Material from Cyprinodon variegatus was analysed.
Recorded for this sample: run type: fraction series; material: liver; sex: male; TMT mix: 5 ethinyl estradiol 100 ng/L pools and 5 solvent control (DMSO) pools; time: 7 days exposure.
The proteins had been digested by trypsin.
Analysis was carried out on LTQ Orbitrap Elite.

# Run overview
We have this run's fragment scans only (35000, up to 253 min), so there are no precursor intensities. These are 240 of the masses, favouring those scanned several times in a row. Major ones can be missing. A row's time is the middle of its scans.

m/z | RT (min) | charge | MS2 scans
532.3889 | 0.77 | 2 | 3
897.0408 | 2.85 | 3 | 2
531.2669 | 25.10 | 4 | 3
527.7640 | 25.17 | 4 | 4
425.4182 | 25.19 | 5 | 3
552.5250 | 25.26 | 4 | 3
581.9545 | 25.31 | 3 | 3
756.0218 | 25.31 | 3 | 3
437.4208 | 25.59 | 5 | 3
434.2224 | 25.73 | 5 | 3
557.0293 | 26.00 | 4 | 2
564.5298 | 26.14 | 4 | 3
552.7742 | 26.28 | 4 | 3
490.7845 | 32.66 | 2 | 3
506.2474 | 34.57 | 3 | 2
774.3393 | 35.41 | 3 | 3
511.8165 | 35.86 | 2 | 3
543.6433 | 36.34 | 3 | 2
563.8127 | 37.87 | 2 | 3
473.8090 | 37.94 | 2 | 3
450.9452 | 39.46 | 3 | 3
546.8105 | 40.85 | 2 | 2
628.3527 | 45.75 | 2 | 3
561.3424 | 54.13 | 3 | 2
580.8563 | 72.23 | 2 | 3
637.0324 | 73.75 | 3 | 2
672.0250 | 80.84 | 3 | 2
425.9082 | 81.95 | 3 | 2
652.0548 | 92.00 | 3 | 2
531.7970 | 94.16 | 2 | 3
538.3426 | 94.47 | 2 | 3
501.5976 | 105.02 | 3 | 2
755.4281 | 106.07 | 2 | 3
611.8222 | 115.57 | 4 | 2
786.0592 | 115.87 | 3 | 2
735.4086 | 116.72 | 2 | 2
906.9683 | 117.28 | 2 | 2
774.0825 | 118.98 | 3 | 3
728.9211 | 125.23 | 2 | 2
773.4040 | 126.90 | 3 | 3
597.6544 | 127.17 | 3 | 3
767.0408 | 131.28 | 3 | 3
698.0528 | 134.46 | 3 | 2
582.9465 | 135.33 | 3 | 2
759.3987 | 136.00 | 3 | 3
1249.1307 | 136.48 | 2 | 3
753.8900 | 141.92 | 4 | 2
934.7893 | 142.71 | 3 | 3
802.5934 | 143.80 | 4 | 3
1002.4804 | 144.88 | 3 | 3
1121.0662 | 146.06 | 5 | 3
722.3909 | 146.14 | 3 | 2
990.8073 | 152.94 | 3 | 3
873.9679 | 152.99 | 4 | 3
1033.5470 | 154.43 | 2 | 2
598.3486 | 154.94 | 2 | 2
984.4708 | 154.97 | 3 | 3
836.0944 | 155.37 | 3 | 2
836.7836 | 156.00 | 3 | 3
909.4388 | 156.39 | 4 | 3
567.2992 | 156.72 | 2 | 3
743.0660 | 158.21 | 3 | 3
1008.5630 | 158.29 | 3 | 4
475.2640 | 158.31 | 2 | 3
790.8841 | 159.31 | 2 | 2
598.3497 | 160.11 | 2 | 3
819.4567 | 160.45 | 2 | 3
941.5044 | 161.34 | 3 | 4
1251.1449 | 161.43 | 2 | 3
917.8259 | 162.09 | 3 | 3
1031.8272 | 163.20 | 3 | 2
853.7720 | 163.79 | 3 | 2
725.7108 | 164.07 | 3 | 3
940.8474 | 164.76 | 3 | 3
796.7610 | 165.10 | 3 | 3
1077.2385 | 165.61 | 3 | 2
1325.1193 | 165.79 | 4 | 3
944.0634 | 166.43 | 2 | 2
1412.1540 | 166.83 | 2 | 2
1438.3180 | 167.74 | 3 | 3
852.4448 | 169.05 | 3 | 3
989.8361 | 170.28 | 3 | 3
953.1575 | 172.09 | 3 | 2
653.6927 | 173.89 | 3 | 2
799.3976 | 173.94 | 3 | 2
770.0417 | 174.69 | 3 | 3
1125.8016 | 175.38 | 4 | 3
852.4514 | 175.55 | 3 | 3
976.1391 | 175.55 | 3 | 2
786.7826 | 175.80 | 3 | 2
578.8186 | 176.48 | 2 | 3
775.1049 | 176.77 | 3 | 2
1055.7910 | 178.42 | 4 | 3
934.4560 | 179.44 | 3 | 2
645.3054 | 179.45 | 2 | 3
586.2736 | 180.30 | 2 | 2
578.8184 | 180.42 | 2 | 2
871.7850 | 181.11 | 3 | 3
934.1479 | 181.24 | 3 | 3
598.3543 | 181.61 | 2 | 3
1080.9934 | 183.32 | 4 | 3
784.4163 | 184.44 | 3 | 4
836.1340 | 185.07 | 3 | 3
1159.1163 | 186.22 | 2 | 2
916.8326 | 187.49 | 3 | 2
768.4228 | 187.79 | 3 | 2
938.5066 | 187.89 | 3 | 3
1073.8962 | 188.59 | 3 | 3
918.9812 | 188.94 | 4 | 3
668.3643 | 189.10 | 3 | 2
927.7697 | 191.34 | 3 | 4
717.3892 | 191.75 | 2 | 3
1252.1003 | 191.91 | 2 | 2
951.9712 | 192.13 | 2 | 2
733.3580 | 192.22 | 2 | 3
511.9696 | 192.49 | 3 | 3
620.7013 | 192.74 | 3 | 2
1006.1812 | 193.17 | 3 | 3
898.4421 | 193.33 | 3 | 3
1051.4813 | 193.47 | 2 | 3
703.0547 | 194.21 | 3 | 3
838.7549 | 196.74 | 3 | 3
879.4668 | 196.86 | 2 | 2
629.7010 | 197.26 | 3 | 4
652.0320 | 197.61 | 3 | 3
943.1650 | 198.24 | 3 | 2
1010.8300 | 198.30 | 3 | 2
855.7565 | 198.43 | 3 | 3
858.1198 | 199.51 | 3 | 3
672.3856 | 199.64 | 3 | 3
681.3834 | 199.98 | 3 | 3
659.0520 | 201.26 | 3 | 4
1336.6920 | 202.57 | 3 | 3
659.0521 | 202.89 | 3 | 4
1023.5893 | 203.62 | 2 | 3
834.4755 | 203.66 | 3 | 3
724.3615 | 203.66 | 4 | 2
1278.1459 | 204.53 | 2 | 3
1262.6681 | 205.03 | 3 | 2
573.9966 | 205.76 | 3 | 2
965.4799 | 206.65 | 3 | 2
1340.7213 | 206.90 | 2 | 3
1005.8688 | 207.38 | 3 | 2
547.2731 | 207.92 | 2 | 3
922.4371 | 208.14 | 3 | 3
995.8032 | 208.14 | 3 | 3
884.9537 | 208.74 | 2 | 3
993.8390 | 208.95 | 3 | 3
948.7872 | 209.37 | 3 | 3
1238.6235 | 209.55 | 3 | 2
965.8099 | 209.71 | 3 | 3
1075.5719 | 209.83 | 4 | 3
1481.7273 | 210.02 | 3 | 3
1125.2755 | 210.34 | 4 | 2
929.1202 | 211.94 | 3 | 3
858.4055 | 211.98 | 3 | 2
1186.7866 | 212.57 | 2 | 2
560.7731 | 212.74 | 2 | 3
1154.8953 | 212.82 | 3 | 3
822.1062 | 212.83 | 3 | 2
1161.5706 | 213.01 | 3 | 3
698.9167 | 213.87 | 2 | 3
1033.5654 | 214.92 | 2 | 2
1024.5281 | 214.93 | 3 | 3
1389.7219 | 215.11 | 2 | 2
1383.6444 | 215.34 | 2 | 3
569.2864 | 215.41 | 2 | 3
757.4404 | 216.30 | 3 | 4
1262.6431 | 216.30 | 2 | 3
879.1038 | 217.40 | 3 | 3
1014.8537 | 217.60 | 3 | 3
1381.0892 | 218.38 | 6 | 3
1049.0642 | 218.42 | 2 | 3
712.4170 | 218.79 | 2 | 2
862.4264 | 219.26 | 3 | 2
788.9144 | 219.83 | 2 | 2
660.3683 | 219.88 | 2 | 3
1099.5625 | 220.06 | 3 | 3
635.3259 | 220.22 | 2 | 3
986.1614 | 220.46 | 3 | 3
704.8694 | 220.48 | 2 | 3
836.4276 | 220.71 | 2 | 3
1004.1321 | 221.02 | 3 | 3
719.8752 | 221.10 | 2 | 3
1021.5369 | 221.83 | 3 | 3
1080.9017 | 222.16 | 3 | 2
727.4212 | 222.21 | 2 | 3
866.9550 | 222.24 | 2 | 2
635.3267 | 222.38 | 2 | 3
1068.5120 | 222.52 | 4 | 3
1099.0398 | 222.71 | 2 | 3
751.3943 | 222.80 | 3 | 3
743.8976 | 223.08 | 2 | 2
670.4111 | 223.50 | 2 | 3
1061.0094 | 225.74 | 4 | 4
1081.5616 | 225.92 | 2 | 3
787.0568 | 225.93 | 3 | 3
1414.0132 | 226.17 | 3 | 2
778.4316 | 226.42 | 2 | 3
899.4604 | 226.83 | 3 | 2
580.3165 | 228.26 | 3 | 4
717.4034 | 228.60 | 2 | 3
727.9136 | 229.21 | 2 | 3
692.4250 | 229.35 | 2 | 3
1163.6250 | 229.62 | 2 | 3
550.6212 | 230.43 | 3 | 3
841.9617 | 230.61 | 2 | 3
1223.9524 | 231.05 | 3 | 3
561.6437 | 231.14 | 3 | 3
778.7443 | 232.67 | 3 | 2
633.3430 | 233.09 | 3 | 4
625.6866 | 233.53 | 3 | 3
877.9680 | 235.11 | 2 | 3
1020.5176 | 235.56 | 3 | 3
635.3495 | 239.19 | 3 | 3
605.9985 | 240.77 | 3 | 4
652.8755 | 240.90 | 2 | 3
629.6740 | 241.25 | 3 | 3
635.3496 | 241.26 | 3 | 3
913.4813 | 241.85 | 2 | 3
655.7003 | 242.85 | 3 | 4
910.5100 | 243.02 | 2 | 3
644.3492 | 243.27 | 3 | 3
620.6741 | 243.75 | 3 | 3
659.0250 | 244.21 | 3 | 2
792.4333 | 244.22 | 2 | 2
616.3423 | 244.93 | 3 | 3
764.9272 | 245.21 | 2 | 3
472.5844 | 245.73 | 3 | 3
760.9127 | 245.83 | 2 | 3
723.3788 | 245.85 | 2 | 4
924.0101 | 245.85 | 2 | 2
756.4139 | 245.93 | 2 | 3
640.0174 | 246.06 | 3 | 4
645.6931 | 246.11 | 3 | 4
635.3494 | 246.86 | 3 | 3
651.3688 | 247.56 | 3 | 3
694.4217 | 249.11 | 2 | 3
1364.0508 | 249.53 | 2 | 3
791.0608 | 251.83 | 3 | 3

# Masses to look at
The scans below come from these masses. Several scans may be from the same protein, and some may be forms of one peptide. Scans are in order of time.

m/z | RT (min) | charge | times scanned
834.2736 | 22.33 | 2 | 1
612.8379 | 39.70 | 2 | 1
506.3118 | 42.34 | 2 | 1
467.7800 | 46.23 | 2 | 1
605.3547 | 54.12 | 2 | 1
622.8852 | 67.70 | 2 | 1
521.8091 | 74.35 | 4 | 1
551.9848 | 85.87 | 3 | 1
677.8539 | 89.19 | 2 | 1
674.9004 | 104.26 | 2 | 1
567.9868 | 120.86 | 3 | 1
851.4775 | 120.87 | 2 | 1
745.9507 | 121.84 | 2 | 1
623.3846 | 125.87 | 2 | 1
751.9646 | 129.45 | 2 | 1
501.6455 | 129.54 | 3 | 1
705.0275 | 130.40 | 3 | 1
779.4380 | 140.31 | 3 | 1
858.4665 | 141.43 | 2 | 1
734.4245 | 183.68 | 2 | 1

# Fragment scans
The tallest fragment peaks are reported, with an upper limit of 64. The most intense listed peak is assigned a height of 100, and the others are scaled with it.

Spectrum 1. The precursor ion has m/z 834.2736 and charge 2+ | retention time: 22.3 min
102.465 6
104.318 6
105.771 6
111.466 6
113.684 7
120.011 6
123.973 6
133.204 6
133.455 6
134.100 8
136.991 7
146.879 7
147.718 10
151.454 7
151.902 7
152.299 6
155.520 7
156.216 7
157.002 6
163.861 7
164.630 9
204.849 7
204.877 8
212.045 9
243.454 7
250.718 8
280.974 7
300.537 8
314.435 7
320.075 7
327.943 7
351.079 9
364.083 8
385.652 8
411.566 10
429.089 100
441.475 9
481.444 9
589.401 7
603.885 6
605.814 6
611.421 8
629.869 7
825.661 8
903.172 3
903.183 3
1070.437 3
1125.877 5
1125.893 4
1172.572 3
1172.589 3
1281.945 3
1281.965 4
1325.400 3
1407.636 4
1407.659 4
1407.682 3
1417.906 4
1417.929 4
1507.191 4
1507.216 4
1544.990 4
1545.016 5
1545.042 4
What each peak is: none made
ID: no peptide assigned

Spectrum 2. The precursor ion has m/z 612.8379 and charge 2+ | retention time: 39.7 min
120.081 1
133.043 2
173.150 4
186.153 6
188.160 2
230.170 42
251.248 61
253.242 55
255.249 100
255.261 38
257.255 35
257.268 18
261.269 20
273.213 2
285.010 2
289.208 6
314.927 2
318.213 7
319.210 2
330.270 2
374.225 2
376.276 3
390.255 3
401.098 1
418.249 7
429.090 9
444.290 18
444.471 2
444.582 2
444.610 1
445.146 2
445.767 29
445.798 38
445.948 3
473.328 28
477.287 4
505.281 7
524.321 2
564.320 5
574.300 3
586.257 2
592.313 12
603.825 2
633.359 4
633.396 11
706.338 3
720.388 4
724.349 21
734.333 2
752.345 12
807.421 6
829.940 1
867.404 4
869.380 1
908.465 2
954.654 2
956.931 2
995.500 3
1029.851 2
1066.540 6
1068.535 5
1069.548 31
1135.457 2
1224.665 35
What each peak is:
imm. C(cam): 133.043
intact tag: 230.170
a_1+: 289.208
y_1+: 376.276
a_2+: 390.255
b_2+: 418.249
y_2+: 473.328
a_3+: 477.287
b_3+: 505.281
a_4+: 564.320
b_4-H2O+: 574.300
b_4+: 592.313
parent-H2O++: 603.825
y_3+: 633.359
y_4+: 720.388
a_5+: 724.349
b_5-H2O+: 734.333
b_5+: 752.345
y_5+: 807.421
y_6+: 908.465
parent+: 1224.665
ID: [+229.1629]-STSSC[+57.0215]PK[+229.1629], 0.90

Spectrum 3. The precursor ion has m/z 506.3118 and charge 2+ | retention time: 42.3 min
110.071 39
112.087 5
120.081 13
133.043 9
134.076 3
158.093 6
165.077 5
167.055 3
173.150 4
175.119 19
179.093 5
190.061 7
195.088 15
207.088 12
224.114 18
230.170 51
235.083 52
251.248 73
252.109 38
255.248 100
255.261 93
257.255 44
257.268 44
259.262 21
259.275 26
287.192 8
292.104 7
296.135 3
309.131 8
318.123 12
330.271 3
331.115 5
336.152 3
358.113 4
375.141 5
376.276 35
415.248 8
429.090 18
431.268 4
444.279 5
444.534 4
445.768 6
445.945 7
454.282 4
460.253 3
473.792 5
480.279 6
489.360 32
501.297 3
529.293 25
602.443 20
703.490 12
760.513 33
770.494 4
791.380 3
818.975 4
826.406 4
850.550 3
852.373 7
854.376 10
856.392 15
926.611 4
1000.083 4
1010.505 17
What each peak is:
imm. H: 110.071
a_2+: 224.114
intact tag: 230.170
b_2-NH3+: 235.083
b_2+: 252.109
b_3-NH3+: 292.104
int(HGT): 296.135
b_3+: 309.131
y_1+: 376.276
y_2+: 489.360
y_3+: 602.443
y_4+: 703.490
y_5+: 760.513
ID: NHGTLLK[+229.1629], 0.98

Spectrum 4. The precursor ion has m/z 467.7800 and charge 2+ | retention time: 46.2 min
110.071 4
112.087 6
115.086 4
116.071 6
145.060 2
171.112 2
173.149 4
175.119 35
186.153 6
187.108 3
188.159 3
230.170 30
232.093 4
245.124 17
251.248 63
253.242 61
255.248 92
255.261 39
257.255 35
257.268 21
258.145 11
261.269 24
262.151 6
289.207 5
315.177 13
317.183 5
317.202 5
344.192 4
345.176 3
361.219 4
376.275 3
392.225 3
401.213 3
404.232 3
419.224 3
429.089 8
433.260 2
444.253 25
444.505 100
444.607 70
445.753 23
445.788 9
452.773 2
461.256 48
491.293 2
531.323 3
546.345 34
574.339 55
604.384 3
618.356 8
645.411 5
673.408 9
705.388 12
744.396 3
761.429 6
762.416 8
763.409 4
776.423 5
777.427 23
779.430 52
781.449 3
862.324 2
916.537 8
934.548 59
What each peak is:
imm. R-NH3: 112.087
y_1+: 175.119
intact tag: 230.170
y_2-NH3+: 245.124
y_2+: 262.151
a_1+: 289.207
b_1+: 317.202
y_3-NH3+: 344.192
y_3+: 361.219
b_2+: 404.232
a_3+: 433.260
b_3+: 461.256
y_5+: 531.323
a_4+: 546.345
b_4+: 574.339
y_6+: 618.356
a_5+: 645.411
b_5+: 673.408
parent+: 934.548
ID: [+229.1629]-SSGLVSR, 0.80

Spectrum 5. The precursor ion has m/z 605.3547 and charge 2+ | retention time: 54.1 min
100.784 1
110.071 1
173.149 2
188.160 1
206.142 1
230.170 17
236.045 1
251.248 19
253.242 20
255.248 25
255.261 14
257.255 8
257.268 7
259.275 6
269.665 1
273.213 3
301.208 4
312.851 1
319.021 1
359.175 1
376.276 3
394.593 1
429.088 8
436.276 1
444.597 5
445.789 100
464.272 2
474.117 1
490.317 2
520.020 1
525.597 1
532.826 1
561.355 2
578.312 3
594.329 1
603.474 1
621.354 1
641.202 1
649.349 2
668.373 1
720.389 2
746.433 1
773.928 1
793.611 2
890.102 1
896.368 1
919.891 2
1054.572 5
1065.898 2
What each peak is:
intact tag: 230.170
a_1+: 273.213
b_1+: 301.208
y_1+: 376.276
a_2+: 436.276
b_2+: 464.272
y_2+: 490.317
y_3+: 561.355
b_3+: 578.312
a_4+: 621.354
b_4+: 649.349
b_5+: 720.389
y_5+: 746.433
ID: [+229.1629]-AYNAANK[+229.1629], 0.90

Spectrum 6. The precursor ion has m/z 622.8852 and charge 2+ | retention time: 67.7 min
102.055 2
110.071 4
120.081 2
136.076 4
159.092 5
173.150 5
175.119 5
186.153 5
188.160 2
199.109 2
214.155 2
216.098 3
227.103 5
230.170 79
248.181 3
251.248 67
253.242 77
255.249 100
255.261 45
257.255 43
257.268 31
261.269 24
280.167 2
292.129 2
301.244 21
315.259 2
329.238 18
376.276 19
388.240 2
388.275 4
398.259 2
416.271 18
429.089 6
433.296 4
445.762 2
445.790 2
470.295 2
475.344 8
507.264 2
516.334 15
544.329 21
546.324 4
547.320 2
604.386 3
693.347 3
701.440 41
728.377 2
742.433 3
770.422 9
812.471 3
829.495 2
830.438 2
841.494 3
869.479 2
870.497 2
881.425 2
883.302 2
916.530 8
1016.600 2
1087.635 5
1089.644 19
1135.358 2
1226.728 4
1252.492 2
What each peak is:
imm. E: 102.055
intact tag: 230.170
a_1+: 301.244
b_1+: 329.238
y_1+: 376.276
a_2+: 388.275
b_2-H2O+: 398.259
b_2+: 416.271
y_2+: 475.344
a_3+: 516.334
b_3+: 544.329
y_3+: 604.386
y_4+: 701.440
a_5+: 742.433
b_5+: 770.422
y_5-NH3+: 812.471
y_5+: 829.495
y_6+: 916.530
ID: [+229.1629]-VSQPEVK[+229.1629], 0.99

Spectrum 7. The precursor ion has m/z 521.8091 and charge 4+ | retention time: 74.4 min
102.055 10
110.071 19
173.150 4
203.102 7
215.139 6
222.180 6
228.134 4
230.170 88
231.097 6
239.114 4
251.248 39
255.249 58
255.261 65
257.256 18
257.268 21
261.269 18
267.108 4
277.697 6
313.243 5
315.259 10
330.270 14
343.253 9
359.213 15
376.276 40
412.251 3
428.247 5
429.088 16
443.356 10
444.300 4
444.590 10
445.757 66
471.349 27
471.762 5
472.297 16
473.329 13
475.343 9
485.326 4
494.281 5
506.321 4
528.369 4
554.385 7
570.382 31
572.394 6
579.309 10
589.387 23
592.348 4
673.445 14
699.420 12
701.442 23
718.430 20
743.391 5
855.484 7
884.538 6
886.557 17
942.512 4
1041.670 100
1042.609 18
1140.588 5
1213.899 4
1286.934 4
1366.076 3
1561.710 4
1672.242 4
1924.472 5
What each peak is:
imm. E: 102.055
imm. H: 110.071
intact tag: 230.170
b_3-H2O++: 277.697
a_1+: 330.270
y_1+: 376.276
y_5++: 428.247
a_2+: 443.356
b_2+: 471.349
y_6++: 471.762
y_2+: 475.343
b_3-H2O+: 554.385
b_3+: 572.394
y_8++: 579.309
y_3+: 589.387
a_4+: 673.445
b_4+: 701.442
y_4+: 718.430
y_5+: 855.484
y_6+: 942.512
parent++: 1042.609
y_8-NH3+: 1140.588
ID: K[+229.1629]LTEIINTSHENVK[+229.1629], 0.98

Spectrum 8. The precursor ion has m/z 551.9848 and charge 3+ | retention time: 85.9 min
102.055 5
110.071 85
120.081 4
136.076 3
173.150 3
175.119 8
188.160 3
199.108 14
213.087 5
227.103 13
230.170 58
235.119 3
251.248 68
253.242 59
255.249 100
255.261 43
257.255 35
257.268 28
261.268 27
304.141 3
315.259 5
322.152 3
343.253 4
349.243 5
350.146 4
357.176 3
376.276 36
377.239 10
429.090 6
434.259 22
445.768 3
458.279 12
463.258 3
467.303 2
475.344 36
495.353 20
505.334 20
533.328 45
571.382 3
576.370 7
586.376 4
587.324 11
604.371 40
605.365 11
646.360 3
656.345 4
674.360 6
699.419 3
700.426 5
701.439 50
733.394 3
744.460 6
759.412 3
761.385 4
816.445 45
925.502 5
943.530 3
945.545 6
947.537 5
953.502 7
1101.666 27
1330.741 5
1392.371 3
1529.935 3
What each peak is:
imm. E: 102.055
imm. H: 110.071
imm. F: 120.081
intact tag: 230.170
a_1+: 349.243
int(PDH): 350.146
y_1+: 376.276
b_1+: 377.239
b_2+: 434.259
y_2+: 475.344
a_3+: 505.334
b_3+: 533.328
a_4+: 576.370
y_3-H2O+: 586.376
b_4+: 604.371
y_4+: 701.439
b_6+: 816.445
b_7+: 953.502
ID: [+229.1629]-FGVAPDHPEVK[+229.1629], 0.99

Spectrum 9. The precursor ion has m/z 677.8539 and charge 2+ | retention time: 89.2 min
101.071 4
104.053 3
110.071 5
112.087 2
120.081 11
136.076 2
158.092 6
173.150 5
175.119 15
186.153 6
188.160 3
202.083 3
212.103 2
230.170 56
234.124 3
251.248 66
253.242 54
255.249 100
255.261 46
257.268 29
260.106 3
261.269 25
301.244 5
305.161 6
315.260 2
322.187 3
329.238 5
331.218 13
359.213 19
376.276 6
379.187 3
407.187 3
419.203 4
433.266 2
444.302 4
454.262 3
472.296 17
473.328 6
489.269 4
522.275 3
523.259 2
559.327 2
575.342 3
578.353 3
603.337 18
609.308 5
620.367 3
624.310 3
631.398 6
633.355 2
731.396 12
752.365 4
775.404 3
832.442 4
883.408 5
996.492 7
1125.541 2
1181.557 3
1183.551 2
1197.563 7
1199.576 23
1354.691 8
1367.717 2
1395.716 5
What each peak is:
imm. Q: 101.071
imm. M: 104.053
imm. R-NH3: 112.087
imm. F: 120.081
y_1-NH3+: 158.092
y_1+: 175.119
intact tag: 230.170
y_2-NH3+: 305.161
y_2+: 322.187
a_1+: 331.218
b_1+: 359.213
y_3-NH3+: 419.203
a_2+: 444.302
b_2+: 472.296
y_4+: 523.259
a_3+: 575.342
b_3+: 603.337
y_5+: 624.310
b_4+: 731.396
y_6+: 752.365
b_5+: 832.442
y_7+: 883.408
y_8+: 996.492
parent+: 1354.691
ID: [+229.1629]-ELMQTSNFR, 0.99

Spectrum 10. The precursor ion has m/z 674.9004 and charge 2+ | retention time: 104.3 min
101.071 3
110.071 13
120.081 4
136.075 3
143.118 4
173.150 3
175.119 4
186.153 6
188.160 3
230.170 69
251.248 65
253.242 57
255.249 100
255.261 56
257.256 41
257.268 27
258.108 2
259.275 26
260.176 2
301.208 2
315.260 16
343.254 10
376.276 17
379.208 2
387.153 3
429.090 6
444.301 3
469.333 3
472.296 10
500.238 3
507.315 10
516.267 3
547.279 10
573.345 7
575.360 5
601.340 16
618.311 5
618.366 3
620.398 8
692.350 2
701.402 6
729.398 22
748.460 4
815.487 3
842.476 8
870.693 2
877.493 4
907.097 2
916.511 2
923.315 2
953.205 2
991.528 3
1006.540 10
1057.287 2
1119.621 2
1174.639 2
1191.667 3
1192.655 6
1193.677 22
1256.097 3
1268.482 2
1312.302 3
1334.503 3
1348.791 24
What each peak is:
imm. Q: 101.071
intact tag: 230.170
a_1+: 315.260
b_1+: 343.254
y_1+: 376.276
a_2+: 444.301
b_2+: 472.296
y_2+: 507.315
a_3+: 573.345
b_3+: 601.340
y_3+: 620.398
a_4+: 701.402
b_4+: 729.398
y_4+: 748.460
b_5+: 842.476
y_5+: 877.493
y_6+: 1006.540
parent+: 1348.791
ID: [+229.1629]-IEEQLMK[+229.1629], 0.99

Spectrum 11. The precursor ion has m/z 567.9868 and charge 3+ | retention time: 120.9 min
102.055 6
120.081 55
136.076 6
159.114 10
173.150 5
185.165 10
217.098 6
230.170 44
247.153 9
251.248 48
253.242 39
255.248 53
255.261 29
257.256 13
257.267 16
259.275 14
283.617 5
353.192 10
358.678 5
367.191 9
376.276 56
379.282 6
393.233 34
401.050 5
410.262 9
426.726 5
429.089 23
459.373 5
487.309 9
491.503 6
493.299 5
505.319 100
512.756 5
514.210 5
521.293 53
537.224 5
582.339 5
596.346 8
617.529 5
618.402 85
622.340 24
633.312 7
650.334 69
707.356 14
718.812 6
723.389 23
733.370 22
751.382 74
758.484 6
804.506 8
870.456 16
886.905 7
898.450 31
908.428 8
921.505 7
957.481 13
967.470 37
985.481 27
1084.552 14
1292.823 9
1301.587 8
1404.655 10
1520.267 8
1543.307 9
What each peak is:
imm. E: 102.055
imm. F: 120.081
imm. Y: 136.076
intact tag: 230.170
y_1+: 376.276
b_1+: 393.233
y_2-H2O+: 487.309
a_2+: 493.299
y_2+: 505.319
b_2+: 521.293
y_3+: 618.402
a_3+: 622.340
b_3-NH3+: 633.312
b_3+: 650.334
a_4+: 723.389
b_4-H2O+: 733.370
b_4+: 751.382
y_5+: 804.506
a_5+: 870.456
b_5+: 898.450
b_6-H2O+: 967.470
b_6+: 985.481
b_7+: 1084.552
ID: [+229.1629]-YQETFSVIEK[+229.1629], 0.99

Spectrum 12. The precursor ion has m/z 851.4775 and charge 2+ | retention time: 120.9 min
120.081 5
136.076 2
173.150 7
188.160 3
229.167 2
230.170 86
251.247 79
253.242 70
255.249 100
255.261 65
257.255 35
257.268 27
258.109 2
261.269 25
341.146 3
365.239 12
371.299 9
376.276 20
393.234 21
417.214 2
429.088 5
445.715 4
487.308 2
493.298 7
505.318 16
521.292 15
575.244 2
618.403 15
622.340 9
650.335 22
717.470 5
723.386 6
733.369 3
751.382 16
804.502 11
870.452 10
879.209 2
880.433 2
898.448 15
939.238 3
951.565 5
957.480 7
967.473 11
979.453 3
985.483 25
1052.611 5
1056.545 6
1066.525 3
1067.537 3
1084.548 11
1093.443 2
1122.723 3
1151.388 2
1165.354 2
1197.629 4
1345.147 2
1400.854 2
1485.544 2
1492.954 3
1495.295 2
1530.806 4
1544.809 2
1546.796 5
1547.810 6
The same neutral mass as scan 11, in a different charge state and at about the same time. Recurring here: scan 11's b_4+, b_5+, b_6+, b_7+, y_1+, y_2+, y_3+ and y_5+.
What each peak is:
imm. F: 120.081
imm. Y: 136.076
intact tag: 230.170
a_1+: 365.239
y_1+: 376.276
b_1+: 393.234
y_2-H2O+: 487.308
a_2+: 493.298
y_2+: 505.318
b_2+: 521.292
y_3+: 618.403
a_3+: 622.340
b_3+: 650.335
y_4+: 717.470
a_4+: 723.386
b_4-H2O+: 733.369
b_4+: 751.382
y_5+: 804.502
a_5+: 870.452
b_5-H2O+: 880.433
b_5+: 898.448
y_6+: 951.565
b_6-H2O+: 967.473
b_6+: 985.483
y_7+: 1052.611
b_7+: 1084.548
b_8+: 1197.629
ID: [+229.1629]-YQETFSVIEK[+229.1629], 0.99

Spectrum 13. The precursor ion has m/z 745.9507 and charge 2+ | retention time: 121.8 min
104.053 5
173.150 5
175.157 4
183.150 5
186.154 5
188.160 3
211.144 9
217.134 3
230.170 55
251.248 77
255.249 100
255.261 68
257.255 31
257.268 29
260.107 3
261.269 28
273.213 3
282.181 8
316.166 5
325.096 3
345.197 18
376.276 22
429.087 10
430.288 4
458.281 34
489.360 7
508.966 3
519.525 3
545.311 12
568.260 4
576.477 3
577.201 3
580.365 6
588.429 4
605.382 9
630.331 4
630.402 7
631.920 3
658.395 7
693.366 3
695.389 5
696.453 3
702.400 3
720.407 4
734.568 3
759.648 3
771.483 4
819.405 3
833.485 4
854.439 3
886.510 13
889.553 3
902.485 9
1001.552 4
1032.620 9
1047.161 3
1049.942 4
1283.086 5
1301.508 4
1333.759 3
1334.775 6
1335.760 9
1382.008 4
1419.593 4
What each peak is:
intact tag: 230.170
b_1+: 345.197
y_1+: 376.276
a_2+: 430.288
b_2+: 458.281
b_3+: 545.311
y_3+: 605.382
a_4+: 630.402
b_4+: 658.395
y_4-H2O+: 702.400
y_4+: 720.407
b_5+: 771.483
y_5+: 833.485
b_6+: 886.510
ID: [+229.1629]-DLSLLDTQK[+229.1629], 0.90

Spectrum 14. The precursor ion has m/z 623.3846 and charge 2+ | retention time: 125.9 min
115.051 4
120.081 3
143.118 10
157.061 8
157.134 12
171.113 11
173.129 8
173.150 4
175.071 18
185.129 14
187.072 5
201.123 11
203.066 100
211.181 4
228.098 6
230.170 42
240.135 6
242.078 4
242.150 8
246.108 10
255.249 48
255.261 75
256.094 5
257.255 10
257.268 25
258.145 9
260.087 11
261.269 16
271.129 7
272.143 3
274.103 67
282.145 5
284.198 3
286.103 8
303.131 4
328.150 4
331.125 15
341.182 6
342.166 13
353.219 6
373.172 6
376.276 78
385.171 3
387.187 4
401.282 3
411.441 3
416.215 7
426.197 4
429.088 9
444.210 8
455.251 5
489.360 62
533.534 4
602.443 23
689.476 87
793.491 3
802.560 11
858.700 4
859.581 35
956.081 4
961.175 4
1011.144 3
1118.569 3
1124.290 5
What each peak is:
int(LG-CO): 143.118
int(AL-CO): 157.134
int(LG): 171.113
int(IS-CO): 173.129
a_2+: 175.071
int(AL): 185.129
int(DA): 187.072
int(IS): 201.123
b_2+: 203.066
intact tag: 230.170
int(GIS-H2O): 240.135
int(ALG): 242.150
a_3+: 246.108
b_3-H2O+: 256.094
int(GIS): 258.145
b_3+: 274.103
int(LGI): 284.198
y_1+: 376.276
b_4+: 387.187
a_5+: 416.215
b_5-H2O+: 426.197
b_5+: 444.210
y_2+: 489.360
y_3+: 602.443
y_4+: 689.476
y_5+: 802.560
y_6+: 859.581
ID: SDALGISLIK[+229.1629], 0.99

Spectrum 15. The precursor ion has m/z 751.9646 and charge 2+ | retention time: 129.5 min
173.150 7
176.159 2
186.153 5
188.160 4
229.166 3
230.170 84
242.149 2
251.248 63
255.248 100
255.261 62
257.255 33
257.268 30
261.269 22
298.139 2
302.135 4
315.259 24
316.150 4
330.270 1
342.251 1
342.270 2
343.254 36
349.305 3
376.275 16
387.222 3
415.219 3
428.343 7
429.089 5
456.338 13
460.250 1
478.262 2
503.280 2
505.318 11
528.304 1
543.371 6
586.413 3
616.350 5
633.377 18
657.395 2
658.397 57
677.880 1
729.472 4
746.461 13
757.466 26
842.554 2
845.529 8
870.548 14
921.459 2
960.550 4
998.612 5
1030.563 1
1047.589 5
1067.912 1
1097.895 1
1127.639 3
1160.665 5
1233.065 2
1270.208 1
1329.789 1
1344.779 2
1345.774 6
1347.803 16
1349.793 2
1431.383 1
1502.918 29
What each peak is:
intact tag: 230.170
int(ISD-H2O): 298.139
int(SDV): 302.135
a_1+: 315.259
int(ISD): 316.150
b_1+: 343.254
y_1+: 376.275
int(ISDV): 415.219
a_2+: 428.343
b_2+: 456.338
y_2+: 505.318
b_3+: 543.371
y_3-NH3+: 616.350
y_3+: 633.377
b_4+: 658.397
a_5+: 729.472
y_4+: 746.461
b_5+: 757.466
a_6+: 842.554
y_5+: 845.529
b_6+: 870.548
y_6+: 960.550
b_7+: 998.612
y_7-NH3+: 1030.563
y_7+: 1047.589
y_8+: 1160.665
parent+: 1502.918
ID: [+229.1629]-LISDVIQEK[+229.1629], 0.99

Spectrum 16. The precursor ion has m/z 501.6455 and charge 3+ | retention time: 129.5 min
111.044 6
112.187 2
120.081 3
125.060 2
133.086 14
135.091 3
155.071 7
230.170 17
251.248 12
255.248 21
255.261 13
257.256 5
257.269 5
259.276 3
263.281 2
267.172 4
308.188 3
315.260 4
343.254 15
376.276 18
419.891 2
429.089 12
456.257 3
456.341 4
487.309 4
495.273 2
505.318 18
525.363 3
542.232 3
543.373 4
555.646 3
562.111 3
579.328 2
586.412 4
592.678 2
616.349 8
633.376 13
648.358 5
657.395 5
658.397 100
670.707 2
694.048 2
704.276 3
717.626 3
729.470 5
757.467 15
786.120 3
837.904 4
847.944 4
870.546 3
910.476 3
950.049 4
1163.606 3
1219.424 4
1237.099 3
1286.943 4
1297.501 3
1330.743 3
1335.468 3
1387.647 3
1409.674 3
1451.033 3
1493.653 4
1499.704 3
The same neutral mass as scan 15, at another charge and at about the same time. The peaks in common include that scan's b_2+, b_3+, b_4+, b_5+, b_6+, y_1+, y_2+ and y_3+.
What each peak is:
intact tag: 230.170
y_3-H2O++: 308.188
a_1+: 315.260
b_1+: 343.254
y_1+: 376.276
b_2+: 456.341
y_2-H2O+: 487.309
y_2+: 505.318
b_3-H2O+: 525.363
b_3+: 543.373
y_3-NH3+: 616.349
y_3+: 633.376
b_4+: 658.397
a_5+: 729.470
b_5+: 757.467
b_6+: 870.546
ID: [+229.1629]-LISDVIQEK[+229.1629], 0.99

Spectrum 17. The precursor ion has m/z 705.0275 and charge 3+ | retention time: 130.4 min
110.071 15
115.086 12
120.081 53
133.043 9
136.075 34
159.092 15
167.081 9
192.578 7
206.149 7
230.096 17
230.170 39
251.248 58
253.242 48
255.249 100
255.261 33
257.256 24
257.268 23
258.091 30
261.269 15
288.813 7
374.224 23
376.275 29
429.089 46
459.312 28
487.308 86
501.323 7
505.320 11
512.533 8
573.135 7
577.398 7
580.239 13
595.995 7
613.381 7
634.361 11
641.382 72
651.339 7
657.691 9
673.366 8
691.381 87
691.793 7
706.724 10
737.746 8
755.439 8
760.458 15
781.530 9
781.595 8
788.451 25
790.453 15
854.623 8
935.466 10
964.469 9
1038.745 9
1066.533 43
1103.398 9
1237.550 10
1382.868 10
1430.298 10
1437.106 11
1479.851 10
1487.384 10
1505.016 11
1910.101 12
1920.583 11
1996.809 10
What each peak is:
imm. F: 120.081
imm. C(cam): 133.043
imm. Y: 136.075
intact tag: 230.170
b_2+: 374.224
y_1+: 376.275
a_3+: 459.312
b_3+: 487.308
y_2+: 505.320
int(PGFYD): 580.239
y_3+: 634.361
b_5+: 641.382
y_4-H2O+: 673.366
y_4+: 691.381
a_6+: 760.458
b_6+: 788.451
y_5+: 790.453
b_8+: 1066.533
ID: [+229.1629]-SGLPGFYDPC[+57.0215]VGEEK[+229.1629], 0.99

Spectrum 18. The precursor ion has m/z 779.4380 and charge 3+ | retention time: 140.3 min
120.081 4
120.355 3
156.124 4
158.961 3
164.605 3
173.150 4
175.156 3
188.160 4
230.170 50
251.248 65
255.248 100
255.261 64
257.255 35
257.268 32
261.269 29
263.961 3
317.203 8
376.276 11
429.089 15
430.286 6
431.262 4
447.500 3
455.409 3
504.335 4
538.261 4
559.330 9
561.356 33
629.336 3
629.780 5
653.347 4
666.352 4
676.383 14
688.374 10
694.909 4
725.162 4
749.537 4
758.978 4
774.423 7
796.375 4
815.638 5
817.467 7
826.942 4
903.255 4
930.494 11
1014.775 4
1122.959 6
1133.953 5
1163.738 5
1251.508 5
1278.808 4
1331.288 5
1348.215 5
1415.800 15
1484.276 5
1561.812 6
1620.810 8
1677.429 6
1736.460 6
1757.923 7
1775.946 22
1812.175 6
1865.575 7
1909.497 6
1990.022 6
What each peak is:
intact tag: 230.170
b_1+: 317.203
y_1+: 376.276
b_2+: 430.286
y_2+: 504.335
b_3+: 559.330
y_3+: 561.356
y_4+: 676.383
b_4+: 688.374
y_8-H2O++: 694.909
b_9++: 774.423
b_6+: 930.494
b_11+: 1775.946
ID: [+229.1629]-SIEELEK[+229.1629]EMLN[+0.9840]GQK[+229.1629], 0.85

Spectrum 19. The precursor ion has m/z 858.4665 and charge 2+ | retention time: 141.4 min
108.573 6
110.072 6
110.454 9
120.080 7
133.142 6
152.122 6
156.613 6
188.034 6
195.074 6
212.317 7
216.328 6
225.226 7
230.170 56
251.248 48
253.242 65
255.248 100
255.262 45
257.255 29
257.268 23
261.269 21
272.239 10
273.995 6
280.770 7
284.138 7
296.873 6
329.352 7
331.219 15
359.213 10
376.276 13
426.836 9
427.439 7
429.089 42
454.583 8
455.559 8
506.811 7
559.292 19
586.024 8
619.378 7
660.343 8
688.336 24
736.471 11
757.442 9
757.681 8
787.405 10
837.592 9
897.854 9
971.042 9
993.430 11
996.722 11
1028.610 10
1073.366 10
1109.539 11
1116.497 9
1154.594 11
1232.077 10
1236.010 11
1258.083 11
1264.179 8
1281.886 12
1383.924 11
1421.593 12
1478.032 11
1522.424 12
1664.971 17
What each peak is:
imm. F: 120.080
intact tag: 230.170
a_1+: 331.219
b_1+: 359.213
y_1+: 376.276
b_3+: 559.292
a_4+: 660.343
b_4+: 688.336
y_4+: 757.442
b_5+: 787.405
ID: [+229.1629]-EAEEVATFFSK[+229.1629], 0.80

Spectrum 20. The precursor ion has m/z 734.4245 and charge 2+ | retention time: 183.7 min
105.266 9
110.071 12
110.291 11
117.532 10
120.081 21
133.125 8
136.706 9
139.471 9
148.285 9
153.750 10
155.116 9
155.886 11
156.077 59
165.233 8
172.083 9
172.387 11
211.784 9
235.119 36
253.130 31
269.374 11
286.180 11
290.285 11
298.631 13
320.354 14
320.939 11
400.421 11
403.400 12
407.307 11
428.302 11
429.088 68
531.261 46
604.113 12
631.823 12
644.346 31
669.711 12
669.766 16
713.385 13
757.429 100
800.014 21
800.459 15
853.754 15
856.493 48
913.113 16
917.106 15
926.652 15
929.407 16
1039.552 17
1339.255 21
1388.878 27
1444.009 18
What each peak is:
imm. H: 110.071
imm. F: 120.081
y_1+: 156.077
y_2-H2O+: 235.119
y_2+: 253.130
b_3+: 531.261
b_4+: 644.346
b_5+: 757.429
b_6+: 856.493
ID: [+229.1629]-DADILVFVIPH, 0.99

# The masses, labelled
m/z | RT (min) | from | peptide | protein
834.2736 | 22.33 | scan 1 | unassigned | -
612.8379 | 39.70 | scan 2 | [+229.1629]-STSSC[+57.0215]PK[+229.1629] | NADPH:adrenodoxin oxidoreductase, mitochondrial (A0A3Q2E0K1)
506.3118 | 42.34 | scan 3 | NHGTLLK[+229.1629] | Glycerol-3-phosphate dehydrogenase [NAD(+)] (A0A3Q2EBD1)
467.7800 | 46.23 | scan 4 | [+229.1629]-SSGLVSR (uncertain) | Delta(3,5)-Delta(2,4)-dienoyl-CoA isomerase, mitochondrial (A0A3Q2EFD2), if the peptide is right
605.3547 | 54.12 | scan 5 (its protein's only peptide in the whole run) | [+229.1629]-AYNAANK[+229.1629] | Arf-GAP with coiled-coil, ANK repeat and PH domain-containing protein (A0A3Q2CUY1) (rests on one peptide)
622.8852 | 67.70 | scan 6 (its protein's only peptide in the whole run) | [+229.1629]-VSQPEVK[+229.1629] | Jupiter microtubule associated homolog 2 (A0A3Q2D6X6) (rests on one peptide)
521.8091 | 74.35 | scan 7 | K[+229.1629]LTEIINTSHENVK[+229.1629] | Glycerol-3-phosphate dehydrogenase [NAD(+)] (A0A3Q2EBD1)
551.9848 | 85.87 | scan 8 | [+229.1629]-FGVAPDHPEVK[+229.1629] | NADPH:adrenodoxin oxidoreductase, mitochondrial (A0A3Q2E0K1)
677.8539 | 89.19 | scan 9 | [+229.1629]-ELMQTSNFR | Glycerol-3-phosphate dehydrogenase [NAD(+)] (A0A3Q2EBD1)
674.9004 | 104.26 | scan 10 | [+229.1629]-IEEQLMK[+229.1629] | DNA topoisomerase I (A0A3Q2C6M7)
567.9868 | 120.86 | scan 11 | [+229.1629]-YQETFSVIEK[+229.1629] | Delta(3,5)-Delta(2,4)-dienoyl-CoA isomerase, mitochondrial (A0A3Q2EFD2)
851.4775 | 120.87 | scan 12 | [+229.1629]-YQETFSVIEK[+229.1629] | Delta(3,5)-Delta(2,4)-dienoyl-CoA isomerase, mitochondrial (A0A3Q2EFD2)
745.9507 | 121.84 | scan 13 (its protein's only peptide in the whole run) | [+229.1629]-DLSLLDTQK[+229.1629] | Angiotensinogen (A0A3Q2EFZ1) (rests on one peptide)
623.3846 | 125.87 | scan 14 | SDALGISLIK[+229.1629] | Glycerol-3-phosphate dehydrogenase [NAD(+)] (A0A3Q2EBD1)
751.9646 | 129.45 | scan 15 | [+229.1629]-LISDVIQEK[+229.1629] | Glycerol-3-phosphate dehydrogenase [NAD(+)] (A0A3Q2EBD1)
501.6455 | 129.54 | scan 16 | [+229.1629]-LISDVIQEK[+229.1629] | Glycerol-3-phosphate dehydrogenase [NAD(+)] (A0A3Q2EBD1)
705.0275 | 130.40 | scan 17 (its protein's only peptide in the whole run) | [+229.1629]-SGLPGFYDPC[+57.0215]VGEEK[+229.1629] | DnaJ homolog subfamily C member 11 (A0A3Q2CDM9) (rests on one peptide)
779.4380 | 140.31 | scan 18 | [+229.1629]-SIEELEK[+229.1629]EMLN[+0.9840]GQK[+229.1629] | Glycerol-3-phosphate dehydrogenase [NAD(+)] (A0A3Q2EBD1)
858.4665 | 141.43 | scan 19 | [+229.1629]-EAEEVATFFSK[+229.1629] (uncertain) | DNA topoisomerase I (A0A3Q2C6M7), if the peptide is right
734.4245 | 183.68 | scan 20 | [+229.1629]-DADILVFVIPH | Glycerol-3-phosphate dehydrogenase [NAD(+)] (A0A3Q2EBD1)

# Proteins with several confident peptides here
- Scans 2 and 8: 2 peptides of NADPH:adrenodoxin oxidoreductase, mitochondrial (A0A3Q2E0K1). These scans cover residues 38-44 and 85-95 of its 497 residues.
- Scans 3, 7, 9, 14, 15, 16, 18 and 20: 7 peptides of Glycerol-3-phosphate dehydrogenase [NAD(+)] (A0A3Q2EBD1). These scans cover residues 50-63, 86-96, 112-121, 132-140, 173-188 and 285-298 of its 351 residues.